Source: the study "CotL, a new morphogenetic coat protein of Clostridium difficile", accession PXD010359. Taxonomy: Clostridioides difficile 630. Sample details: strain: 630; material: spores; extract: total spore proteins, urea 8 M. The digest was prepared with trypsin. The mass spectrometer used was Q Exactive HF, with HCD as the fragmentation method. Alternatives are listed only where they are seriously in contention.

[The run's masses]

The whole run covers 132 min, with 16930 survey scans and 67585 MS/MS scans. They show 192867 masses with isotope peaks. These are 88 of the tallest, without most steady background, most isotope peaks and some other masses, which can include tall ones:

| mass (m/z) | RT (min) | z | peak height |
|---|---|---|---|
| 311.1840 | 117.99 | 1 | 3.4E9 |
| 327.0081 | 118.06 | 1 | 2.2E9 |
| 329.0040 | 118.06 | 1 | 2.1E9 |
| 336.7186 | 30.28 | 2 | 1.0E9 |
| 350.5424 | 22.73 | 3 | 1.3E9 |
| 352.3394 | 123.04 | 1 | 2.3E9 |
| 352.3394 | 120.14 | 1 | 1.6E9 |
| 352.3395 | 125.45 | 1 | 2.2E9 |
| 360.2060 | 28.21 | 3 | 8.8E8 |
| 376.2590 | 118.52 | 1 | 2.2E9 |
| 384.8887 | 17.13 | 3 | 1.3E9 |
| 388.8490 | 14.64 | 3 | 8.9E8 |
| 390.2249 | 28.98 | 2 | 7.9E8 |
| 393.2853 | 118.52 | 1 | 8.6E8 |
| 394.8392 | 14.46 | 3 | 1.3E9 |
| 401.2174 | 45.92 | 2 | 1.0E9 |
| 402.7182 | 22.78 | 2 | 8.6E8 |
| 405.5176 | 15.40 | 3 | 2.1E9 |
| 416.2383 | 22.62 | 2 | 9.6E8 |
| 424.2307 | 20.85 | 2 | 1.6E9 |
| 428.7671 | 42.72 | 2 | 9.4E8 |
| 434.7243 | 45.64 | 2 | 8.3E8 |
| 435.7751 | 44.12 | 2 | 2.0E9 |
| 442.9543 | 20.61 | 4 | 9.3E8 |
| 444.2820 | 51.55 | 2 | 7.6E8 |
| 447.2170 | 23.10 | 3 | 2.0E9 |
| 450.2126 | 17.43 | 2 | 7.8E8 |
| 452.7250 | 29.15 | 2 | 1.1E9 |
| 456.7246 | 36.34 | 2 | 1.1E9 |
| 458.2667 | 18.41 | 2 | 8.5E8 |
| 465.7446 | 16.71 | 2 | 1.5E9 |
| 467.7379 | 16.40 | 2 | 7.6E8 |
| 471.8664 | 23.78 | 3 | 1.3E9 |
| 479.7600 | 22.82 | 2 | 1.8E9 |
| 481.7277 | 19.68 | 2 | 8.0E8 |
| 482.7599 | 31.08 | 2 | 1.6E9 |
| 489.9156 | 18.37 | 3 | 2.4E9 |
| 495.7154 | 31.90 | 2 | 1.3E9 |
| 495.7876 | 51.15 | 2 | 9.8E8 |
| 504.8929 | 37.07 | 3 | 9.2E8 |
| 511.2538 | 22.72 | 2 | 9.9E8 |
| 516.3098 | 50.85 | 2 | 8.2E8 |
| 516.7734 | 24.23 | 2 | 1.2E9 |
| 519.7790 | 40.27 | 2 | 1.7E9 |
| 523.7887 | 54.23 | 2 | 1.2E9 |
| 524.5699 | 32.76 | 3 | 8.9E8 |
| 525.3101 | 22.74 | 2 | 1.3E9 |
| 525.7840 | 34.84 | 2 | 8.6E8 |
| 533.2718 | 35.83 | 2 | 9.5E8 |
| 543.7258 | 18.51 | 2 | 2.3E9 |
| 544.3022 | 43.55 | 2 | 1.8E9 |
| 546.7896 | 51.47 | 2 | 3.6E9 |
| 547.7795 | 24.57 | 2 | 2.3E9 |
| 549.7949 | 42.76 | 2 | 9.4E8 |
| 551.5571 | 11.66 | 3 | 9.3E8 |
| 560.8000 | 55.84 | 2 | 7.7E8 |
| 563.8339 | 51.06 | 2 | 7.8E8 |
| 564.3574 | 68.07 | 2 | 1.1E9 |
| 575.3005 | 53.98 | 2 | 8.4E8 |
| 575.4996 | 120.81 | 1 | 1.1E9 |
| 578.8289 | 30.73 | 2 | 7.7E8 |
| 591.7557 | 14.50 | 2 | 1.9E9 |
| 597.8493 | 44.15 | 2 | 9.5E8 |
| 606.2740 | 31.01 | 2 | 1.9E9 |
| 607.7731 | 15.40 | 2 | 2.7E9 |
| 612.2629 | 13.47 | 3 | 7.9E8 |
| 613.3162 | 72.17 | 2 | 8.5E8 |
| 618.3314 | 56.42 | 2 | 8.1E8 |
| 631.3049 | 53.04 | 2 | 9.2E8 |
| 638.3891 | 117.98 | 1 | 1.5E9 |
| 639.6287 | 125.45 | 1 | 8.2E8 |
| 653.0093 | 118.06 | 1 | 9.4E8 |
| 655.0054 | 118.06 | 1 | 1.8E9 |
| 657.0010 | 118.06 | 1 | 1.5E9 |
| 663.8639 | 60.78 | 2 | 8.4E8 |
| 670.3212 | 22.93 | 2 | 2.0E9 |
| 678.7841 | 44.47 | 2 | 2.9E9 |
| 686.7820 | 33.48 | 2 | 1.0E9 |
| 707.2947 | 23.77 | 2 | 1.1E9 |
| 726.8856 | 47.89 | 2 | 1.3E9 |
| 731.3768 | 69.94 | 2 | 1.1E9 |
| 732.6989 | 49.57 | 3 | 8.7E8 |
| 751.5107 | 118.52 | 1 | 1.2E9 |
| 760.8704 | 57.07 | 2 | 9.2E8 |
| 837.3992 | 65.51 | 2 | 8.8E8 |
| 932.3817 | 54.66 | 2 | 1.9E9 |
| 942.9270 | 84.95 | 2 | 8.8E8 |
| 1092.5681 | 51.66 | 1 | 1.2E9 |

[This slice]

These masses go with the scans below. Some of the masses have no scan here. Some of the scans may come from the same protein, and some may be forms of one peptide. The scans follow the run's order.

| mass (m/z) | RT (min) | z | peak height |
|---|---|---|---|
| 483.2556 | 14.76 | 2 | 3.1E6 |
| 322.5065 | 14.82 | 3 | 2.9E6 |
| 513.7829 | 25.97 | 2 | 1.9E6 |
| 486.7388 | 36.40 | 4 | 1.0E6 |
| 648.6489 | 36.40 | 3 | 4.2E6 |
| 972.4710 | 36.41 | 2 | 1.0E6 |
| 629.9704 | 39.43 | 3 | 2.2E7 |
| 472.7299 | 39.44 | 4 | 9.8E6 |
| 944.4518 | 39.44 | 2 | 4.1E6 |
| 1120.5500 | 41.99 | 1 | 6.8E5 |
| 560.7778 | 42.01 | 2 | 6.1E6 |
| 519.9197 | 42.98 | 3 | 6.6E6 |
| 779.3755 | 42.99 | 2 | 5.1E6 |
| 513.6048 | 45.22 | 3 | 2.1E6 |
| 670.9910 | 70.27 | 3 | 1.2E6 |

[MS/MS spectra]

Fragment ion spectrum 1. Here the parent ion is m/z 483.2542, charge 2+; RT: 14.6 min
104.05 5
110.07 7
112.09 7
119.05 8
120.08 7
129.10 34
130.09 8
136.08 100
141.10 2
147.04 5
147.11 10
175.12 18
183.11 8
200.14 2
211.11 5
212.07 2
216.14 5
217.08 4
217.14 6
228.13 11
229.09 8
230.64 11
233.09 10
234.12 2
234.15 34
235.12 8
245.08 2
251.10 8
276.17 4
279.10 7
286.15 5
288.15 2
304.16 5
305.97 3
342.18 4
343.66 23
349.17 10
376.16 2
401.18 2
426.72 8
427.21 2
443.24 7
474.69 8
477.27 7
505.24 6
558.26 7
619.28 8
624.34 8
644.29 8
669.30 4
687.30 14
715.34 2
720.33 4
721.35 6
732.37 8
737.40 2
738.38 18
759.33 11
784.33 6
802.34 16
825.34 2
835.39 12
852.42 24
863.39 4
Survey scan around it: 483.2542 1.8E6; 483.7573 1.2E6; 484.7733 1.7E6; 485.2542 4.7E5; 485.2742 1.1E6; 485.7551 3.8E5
Best match: INNFKDSK [99%]
Protein: (R)-2-hydroxy-4-methylpentanoate CoA-transferase (hadA, Q5U921)
Labelled peaks: immonium F 120.08; y1-18 129.10; y1-17 130.09; y1 147.11; a2 200.14; b2-17 211.11; y2-18 216.14; b2 228.13; y2 234.15; y5-17^2 304.16; b3 342.18; y3 349.17; internal NNF 376.16; y7^2 426.72; y4 477.27; internal NFKD 505.24; y5 624.34; b6-17 715.34; y6-17 721.35; b6 732.37; y6 738.38; y7-17 835.39; y7 852.42

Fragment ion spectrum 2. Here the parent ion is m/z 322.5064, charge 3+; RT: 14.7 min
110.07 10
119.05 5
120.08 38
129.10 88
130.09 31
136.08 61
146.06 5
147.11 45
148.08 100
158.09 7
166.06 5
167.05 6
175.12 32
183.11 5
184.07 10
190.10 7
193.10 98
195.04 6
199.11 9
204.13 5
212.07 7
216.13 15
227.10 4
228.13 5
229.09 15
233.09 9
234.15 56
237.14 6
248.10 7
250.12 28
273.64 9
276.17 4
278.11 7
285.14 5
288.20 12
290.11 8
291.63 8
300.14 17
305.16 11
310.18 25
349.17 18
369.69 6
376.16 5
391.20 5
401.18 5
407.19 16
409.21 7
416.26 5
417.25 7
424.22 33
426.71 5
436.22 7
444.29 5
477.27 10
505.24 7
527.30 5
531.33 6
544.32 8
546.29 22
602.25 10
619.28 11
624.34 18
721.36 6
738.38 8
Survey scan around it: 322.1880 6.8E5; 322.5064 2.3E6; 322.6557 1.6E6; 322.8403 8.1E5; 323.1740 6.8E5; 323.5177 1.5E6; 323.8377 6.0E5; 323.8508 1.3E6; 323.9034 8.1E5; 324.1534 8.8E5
The same neutral mass as scan 1, at another charge and at about the same time. The peaks in common include scan 1's b2, y1, y2, y3, y4, y5, y6 and y7^2.
Best match: INNFKDSK [99%]
Protein: (R)-2-hydroxy-4-methylpentanoate CoA-transferase (hadA, Q5U921)
Labelled peaks: immonium F 120.08; y1-18 129.10; y1-17 130.09; y1 147.11; y2-18 216.13; b2 228.13; y2 234.15; y3 349.17; y6^2 369.69; internal NNF 376.16; internal FKD 391.20; y7^2 426.71; y4 477.27; internal NFKD 505.24; y5 624.34; y6-17 721.36; y6 738.38

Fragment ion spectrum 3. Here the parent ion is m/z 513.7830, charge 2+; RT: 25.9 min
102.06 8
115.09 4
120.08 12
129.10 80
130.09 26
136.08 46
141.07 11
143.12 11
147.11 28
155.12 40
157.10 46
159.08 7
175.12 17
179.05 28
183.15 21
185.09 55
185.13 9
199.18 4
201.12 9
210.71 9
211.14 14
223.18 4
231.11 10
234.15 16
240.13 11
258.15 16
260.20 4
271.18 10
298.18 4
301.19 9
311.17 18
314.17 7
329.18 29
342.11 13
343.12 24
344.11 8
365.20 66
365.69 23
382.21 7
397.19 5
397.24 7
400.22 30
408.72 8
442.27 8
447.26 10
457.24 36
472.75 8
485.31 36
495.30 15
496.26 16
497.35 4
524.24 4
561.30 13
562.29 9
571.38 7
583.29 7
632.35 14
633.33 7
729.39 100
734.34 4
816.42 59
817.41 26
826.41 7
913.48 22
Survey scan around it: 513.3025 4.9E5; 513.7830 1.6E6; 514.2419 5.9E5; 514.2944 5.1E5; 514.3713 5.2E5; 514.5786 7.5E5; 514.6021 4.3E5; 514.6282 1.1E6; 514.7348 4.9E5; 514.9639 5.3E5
Best match: IPSPANNVSK [99%]
Protein: Peptidase, M22 family (CD630_01500, Q18CP2)
Labelled peaks: y1-18 129.10; y1-17 130.09; y1 147.11; a2 183.15; b2 211.14; y2 234.15; b3 298.18; y7^2 365.20; y8^2 408.72; y4 447.26; y9^2 457.24; y5 561.30; internal PANNVS 583.29; y7 729.39; y8 816.42; y9 913.48

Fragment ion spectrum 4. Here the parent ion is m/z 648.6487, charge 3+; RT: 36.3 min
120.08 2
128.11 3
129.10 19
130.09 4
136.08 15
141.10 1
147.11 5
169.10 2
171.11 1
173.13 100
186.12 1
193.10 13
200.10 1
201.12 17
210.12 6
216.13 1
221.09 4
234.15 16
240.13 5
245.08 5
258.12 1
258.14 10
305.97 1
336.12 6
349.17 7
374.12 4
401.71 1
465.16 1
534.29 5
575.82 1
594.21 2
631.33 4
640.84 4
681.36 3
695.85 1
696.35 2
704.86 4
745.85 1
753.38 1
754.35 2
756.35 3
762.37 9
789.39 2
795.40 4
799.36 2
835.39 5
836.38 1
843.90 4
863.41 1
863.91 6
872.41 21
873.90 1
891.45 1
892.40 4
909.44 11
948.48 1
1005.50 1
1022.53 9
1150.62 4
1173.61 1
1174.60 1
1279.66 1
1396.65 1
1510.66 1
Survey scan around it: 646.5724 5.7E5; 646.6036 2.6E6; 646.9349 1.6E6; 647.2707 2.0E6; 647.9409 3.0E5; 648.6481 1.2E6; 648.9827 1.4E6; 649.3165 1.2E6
Relative to scan 2, the neutral mass is about 978.43 Da heavier. Shared peaks include scan 2's y1, y2 and y3.
Best match: SLGYDEEKINNFK(cam)DSK [90%]
Protein: (R)-2-hydroxy-4-methylpentanoate CoA-transferase (hadA, Q5U921)
Labelled peaks: immonium F 120.08; y1-18 129.10; y1-17 130.09; immonium Y 136.08; y1 147.11; internal LG 171.11; a2 173.13; internal GY-28 193.10; b2 201.12; y2-18 216.13; internal GY 221.09; y2 234.15; b3-18 240.13; internal DE 245.08; b3 258.14; internal GYD 336.12; y3 349.17; internal DEE 374.12; internal GYDE 465.16; y4 534.29; y9^2 575.82; y10-18^2 631.33; y5 681.36; y11-18^2 695.85; y11-18^2 isotope 696.35; y11^2 704.86; y12^2 762.37; y6 795.40; y13-17^2 835.39; y13^2 843.90; y14-18^2 863.41; y14-17^2 863.91; y14^2 872.41; y7 909.44; y8-17 1005.50; y8 1022.53; y9 1150.62; y10 1279.66

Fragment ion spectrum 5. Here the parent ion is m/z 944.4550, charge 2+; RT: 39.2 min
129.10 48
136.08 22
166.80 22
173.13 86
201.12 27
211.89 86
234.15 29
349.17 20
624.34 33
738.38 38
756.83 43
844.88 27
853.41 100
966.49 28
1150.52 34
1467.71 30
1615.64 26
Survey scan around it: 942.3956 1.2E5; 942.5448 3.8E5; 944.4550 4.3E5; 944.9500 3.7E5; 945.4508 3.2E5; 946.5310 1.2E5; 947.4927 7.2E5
Compared with scan 4, this peptide measures about 56.03 Da lighter. Shared peaks include that scan's b2, y2 and y3. Shifted by that mass: that scan's y7 to 853.41, y8 to 966.49.
Best match: SLGYDEEKIN(deam)NFKDSK [90%] or SLGYDEEKINN(deam)FKDSK [5%]
Protein: (R)-2-hydroxy-4-methylpentanoate CoA-transferase (hadA, Q5U921)
Labelled peaks for the first candidate: y1-18 129.10; immonium Y 136.08; a2 173.13; b2 201.12; y2 234.15; y3 349.17; y5 624.34; y6 738.38; y7 853.41; y8 966.49; y12 1467.71

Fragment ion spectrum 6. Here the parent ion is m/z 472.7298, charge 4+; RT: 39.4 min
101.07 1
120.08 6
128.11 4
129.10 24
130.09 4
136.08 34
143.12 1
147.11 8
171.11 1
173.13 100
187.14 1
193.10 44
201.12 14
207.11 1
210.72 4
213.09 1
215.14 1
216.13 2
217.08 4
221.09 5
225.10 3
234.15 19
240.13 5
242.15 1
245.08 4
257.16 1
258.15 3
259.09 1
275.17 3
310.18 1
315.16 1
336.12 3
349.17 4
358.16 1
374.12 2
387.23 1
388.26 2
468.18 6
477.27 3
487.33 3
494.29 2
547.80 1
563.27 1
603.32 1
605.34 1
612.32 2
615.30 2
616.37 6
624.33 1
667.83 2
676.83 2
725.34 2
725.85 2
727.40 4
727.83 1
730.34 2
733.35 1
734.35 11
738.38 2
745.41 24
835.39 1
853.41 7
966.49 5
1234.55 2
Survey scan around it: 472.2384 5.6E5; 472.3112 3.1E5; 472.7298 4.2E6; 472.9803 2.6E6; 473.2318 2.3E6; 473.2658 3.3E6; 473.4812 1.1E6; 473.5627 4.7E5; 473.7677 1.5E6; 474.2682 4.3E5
Same neutral mass as scan 5, at another charge and at about the same time. Recurring here: scan 5's b2, y2, y3, y5, y6, y7 and y8.
Best match: SLGYDEEKIN(deam)NFKDSK [95%]
Protein: (R)-2-hydroxy-4-methylpentanoate CoA-transferase (hadA, Q5U921)
Labelled peaks: immonium F 120.08; y1-18 129.10; y1-17 130.09; immonium Y 136.08; internal LG-28 143.12; y1 147.11; internal LG 171.11; a2 173.13; internal GY-28 193.10; b2 201.12; y2-18 216.13; internal DE-28 217.08; internal GY 221.09; y2 234.15; b3-18 240.13; internal DE 245.08; b3 258.15; internal EE 259.09; internal GYD 336.12; y3 349.17; internal DEE 374.12; y4 477.27; y9^2 547.80; y14^3 563.27; y10-18^2 603.32; y10^2 612.32; y5 624.33; y11-18^2 667.83; y11^2 676.83; y12-18^2 725.34; y12-17^2 725.85; y12^2 734.35; y6 738.38; y7-18 835.39; y7 853.41; y8 966.49

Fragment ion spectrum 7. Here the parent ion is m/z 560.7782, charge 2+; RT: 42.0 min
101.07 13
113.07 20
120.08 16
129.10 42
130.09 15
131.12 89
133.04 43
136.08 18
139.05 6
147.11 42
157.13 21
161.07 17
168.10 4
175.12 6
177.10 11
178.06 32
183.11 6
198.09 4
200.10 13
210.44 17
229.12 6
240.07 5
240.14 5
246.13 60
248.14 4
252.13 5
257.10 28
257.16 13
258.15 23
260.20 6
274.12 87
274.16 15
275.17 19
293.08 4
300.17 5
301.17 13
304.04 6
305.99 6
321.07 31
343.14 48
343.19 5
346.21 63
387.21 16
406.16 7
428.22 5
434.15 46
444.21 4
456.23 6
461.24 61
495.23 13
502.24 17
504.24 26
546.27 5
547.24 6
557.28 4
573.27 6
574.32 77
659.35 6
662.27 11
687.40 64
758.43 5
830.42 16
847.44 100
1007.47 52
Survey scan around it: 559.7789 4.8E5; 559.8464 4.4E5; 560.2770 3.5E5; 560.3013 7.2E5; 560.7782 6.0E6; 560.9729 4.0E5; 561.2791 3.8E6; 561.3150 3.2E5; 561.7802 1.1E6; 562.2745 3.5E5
Best match: IC(cam)C(cam)ILDAQK [99%]
Protein: Peptidase, M22 family (CD630_01500, Q18CP2)
Labelled peaks: immonium Q 101.07; y1-18 129.10; y1-17 130.09; immonium C(cam) 133.04; y1 147.11; internal AQ 200.10; internal LD 229.12; a2 246.13; y2-18 257.16; y2-17 258.15; b2 274.12; y2 275.17; internal C(cam)C(cam)-28 293.08; internal C(cam)C(cam) 321.07; y3 346.21; internal C(cam)IL 387.21; a3 406.16; internal LDAQ 428.22; b3 434.15; y4-17 444.21; y4 461.24; y8-18^2 495.23; internal C(cam)ILD 502.24; y8^2 504.24; b4 547.24; y5 574.32; y6 687.40; y7 847.44; y8 1007.47

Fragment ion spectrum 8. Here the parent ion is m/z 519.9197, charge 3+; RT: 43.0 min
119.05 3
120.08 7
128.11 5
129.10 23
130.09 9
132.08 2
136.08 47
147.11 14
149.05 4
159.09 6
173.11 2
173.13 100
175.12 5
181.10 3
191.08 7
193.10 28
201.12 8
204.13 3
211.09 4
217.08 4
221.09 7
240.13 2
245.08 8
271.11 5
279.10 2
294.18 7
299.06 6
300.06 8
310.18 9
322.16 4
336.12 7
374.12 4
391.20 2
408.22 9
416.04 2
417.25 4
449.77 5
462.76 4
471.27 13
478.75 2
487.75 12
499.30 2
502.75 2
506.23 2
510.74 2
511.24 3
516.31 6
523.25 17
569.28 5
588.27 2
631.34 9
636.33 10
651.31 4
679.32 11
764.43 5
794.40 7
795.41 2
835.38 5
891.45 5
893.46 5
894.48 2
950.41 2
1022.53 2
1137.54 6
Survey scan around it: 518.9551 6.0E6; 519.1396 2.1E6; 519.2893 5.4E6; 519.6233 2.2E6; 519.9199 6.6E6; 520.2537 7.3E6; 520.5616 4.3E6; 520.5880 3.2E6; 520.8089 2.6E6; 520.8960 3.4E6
Compared with scan 6, this peptide measures about 330.15 Da lighter. The peaks in common include scan 6's b2 and y1. Moved by the same mass, divided by the ion's charge: that scan's y5 to 294.18 (y2 here), y6 to 408.22 (y3 here), y7 to 523.25 (y4 here), y8 to 636.33 (y5 here), y12^2 to 569.28 (y9^2 here).
Best match: SLGYDEEKIN(deam)NFK [98%]
Protein: (R)-2-hydroxy-4-methylpentanoate CoA-transferase (hadA, Q5U921)
Labelled peaks: immonium F 120.08; y1-18 129.10; y1-17 130.09; immonium Y 136.08; y1 147.11; a2 173.13; internal GY-28 193.10; b2 201.12; internal DE-28 217.08; internal GY 221.09; b3-18 240.13; internal DE 245.08; internal YD 279.10; y2 294.18; internal GYD 336.12; internal DEE 374.12; y3-17 391.20; y3 408.22; y8-18^2 502.75; y4-17 506.23; y4 523.25; y9^2 569.28; y5 636.33; y11^2 679.32; y6 764.43; y7 893.46; y9 1137.54

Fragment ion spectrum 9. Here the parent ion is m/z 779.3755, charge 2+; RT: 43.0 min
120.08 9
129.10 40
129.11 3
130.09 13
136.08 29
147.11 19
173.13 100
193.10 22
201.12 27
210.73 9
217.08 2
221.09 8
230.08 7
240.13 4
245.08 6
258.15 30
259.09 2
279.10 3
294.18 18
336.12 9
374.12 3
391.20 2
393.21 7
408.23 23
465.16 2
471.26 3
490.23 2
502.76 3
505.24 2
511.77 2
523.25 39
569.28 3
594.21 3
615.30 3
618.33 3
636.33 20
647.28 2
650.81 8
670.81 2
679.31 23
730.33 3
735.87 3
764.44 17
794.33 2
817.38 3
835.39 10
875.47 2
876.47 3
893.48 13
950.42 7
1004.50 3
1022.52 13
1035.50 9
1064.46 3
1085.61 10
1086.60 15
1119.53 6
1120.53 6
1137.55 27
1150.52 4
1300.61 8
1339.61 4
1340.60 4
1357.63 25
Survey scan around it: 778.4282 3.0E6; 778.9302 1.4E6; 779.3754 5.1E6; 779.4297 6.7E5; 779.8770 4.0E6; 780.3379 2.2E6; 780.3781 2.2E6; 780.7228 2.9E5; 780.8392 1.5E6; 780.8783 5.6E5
The same neutral mass as scan 8, at another charge and at about the same time. Recurring here: scan 8's y3, y4, y5, y6, y7, y9, y9^2 and y11^2.
Best match: SLGYDEEKIN(deam)NFK [99%]
Protein: (R)-2-hydroxy-4-methylpentanoate CoA-transferase (hadA, Q5U921)
Labelled peaks: immonium F 120.08; y1-18 129.10; y1-17 130.09; immonium Y 136.08; y1 147.11; a2 173.13; internal GY-28 193.10; b2 201.12; internal DE-28 217.08; internal GY 221.09; internal N(deam)N 230.08; b3-18 240.13; internal DE 245.08; b3 258.15; internal EE 259.09; internal YD 279.10; y2 294.18; internal GYD 336.12; internal DEE 374.12; y3-17 391.20; y3 408.23; internal GYDE 465.16; internal KIN(deam)N 471.26; internal IN(deam)NF 490.23; y8-18^2 502.76; y4-18 505.24; y8^2 511.77; y4 523.25; y9^2 569.28; y5 636.33; b6-18 647.28; y10^2 650.81; y11-17^2 670.81; y11^2 679.31; y12^2 735.87; y6 764.44; b7 794.33; y7-18 875.47; y7 893.48; y8-18 1004.50; y8 1022.52; b9 1035.50; y9-18 1119.53; y9-17 1120.53; y9 1137.55; b10 1150.52; y10 1300.61; y11-18 1339.61; y11-17 1340.60; y11 1357.63

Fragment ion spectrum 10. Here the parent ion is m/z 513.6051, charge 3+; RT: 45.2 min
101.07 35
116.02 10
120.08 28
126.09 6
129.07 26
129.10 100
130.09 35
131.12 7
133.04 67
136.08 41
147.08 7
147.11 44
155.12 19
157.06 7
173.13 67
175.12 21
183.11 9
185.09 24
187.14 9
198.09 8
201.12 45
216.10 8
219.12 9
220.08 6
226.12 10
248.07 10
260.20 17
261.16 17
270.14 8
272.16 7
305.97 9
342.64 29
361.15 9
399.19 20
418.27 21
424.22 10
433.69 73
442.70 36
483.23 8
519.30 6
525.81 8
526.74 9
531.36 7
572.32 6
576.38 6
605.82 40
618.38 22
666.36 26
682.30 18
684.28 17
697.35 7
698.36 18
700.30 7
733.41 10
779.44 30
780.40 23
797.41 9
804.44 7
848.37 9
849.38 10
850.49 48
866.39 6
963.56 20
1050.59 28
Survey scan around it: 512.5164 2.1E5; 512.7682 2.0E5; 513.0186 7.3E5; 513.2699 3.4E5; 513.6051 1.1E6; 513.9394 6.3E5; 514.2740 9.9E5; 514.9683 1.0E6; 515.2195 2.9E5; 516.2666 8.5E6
Best match: AGSLC(cam)SLALNKYNK [99%]
Protein: Peptidase, M22 family (CD630_01500, Q18CP2)
Labelled peaks: a2 101.07; b2 129.07; y1-18 129.10; y1-17 130.09; immonium C(cam) 133.04; immonium Y 136.08; y1 147.11; b3-18 198.09; b3 216.10; y2 261.16; internal SLA 272.16; y3 424.22; internal LNKY 519.30; y9^2 525.81; y10^2 605.82; y5 666.36; y12-17^2 697.35; y6 779.44; y7 850.49; y8 963.56; y9 1050.59

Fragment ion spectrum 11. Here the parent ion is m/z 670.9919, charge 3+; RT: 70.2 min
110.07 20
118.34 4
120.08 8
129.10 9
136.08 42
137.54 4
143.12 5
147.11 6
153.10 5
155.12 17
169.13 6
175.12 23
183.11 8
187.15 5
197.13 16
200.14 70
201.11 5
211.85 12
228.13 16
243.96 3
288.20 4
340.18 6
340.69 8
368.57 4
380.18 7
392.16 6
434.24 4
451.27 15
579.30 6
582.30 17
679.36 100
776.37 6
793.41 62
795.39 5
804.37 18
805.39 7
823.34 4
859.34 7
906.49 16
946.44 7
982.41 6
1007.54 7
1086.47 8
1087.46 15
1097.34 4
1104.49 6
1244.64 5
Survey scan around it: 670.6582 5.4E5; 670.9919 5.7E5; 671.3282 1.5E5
Best match: NIDVHTC(cam)YTINPMYIR selected as M+1 [99%]
Protein: Peptidase, M22 family (CD630_01500, Q18CP2)
Labelled peaks: immonium H 110.07; immonium Y 136.08; y1 175.12; a2 200.14; b2 228.13; y2 288.20; y5^2 340.18; y5^2 isotope 340.69; internal PMY 392.16; y3-17 434.24; y3 451.27; b5 579.30; y4 582.30; y5 679.36; y6-17 776.37; y6 793.41; b7-17 823.34; y7 906.49; y8 1007.54; b9-18 1086.47; b9-17 1087.46; b9 1104.49

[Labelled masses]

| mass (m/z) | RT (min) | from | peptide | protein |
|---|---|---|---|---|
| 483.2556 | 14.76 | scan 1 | INNFKDSK | hadA |
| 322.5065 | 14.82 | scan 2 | INNFKDSK | hadA |
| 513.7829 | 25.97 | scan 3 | IPSPANNVSK | Peptidase, M22 family (Q18CP2) |
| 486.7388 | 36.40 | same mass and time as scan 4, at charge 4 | SLGYDEEKINNFK(cam)DSK | hadA |
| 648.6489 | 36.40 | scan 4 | SLGYDEEKINNFK(cam)DSK | hadA |
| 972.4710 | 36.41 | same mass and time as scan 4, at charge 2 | SLGYDEEKINNFK(cam)DSK | hadA |
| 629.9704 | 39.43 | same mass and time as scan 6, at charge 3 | SLGYDEEKIN(deam)NFKDSK | hadA |
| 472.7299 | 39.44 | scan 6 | SLGYDEEKIN(deam)NFKDSK | hadA |
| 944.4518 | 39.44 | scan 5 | SLGYDEEKIN(deam)NFKDSK (site uncertain) | hadA |
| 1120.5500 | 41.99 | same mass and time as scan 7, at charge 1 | IC(cam)C(cam)ILDAQK | Peptidase, M22 family (Q18CP2) |
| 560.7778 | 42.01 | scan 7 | IC(cam)C(cam)ILDAQK | Peptidase, M22 family (Q18CP2) |
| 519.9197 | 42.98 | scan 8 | SLGYDEEKIN(deam)NFK | hadA |
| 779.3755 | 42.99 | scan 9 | SLGYDEEKIN(deam)NFK | hadA |
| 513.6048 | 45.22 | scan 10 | AGSLC(cam)SLALNKYNK | Peptidase, M22 family (Q18CP2) |
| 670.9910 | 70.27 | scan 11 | NIDVHTC(cam)YTINPMYIR selected as M+1 | Peptidase, M22 family (Q18CP2) |

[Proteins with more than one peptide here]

- Scans 1, 2, 4, 5, 6, 8 and 9: 3 peptides of (R)-2-hydroxy-4-methylpentanoate CoA-transferase (hadA, Q5U921). These scans cover residues 380-395 of its 399 residues.
- Scans 3, 7, 10 and 11: 4 peptides of Peptidase, M22 family (CD630_01500, Q18CP2). These scans cover residues 110-118 and 180-219 of its 238 residues.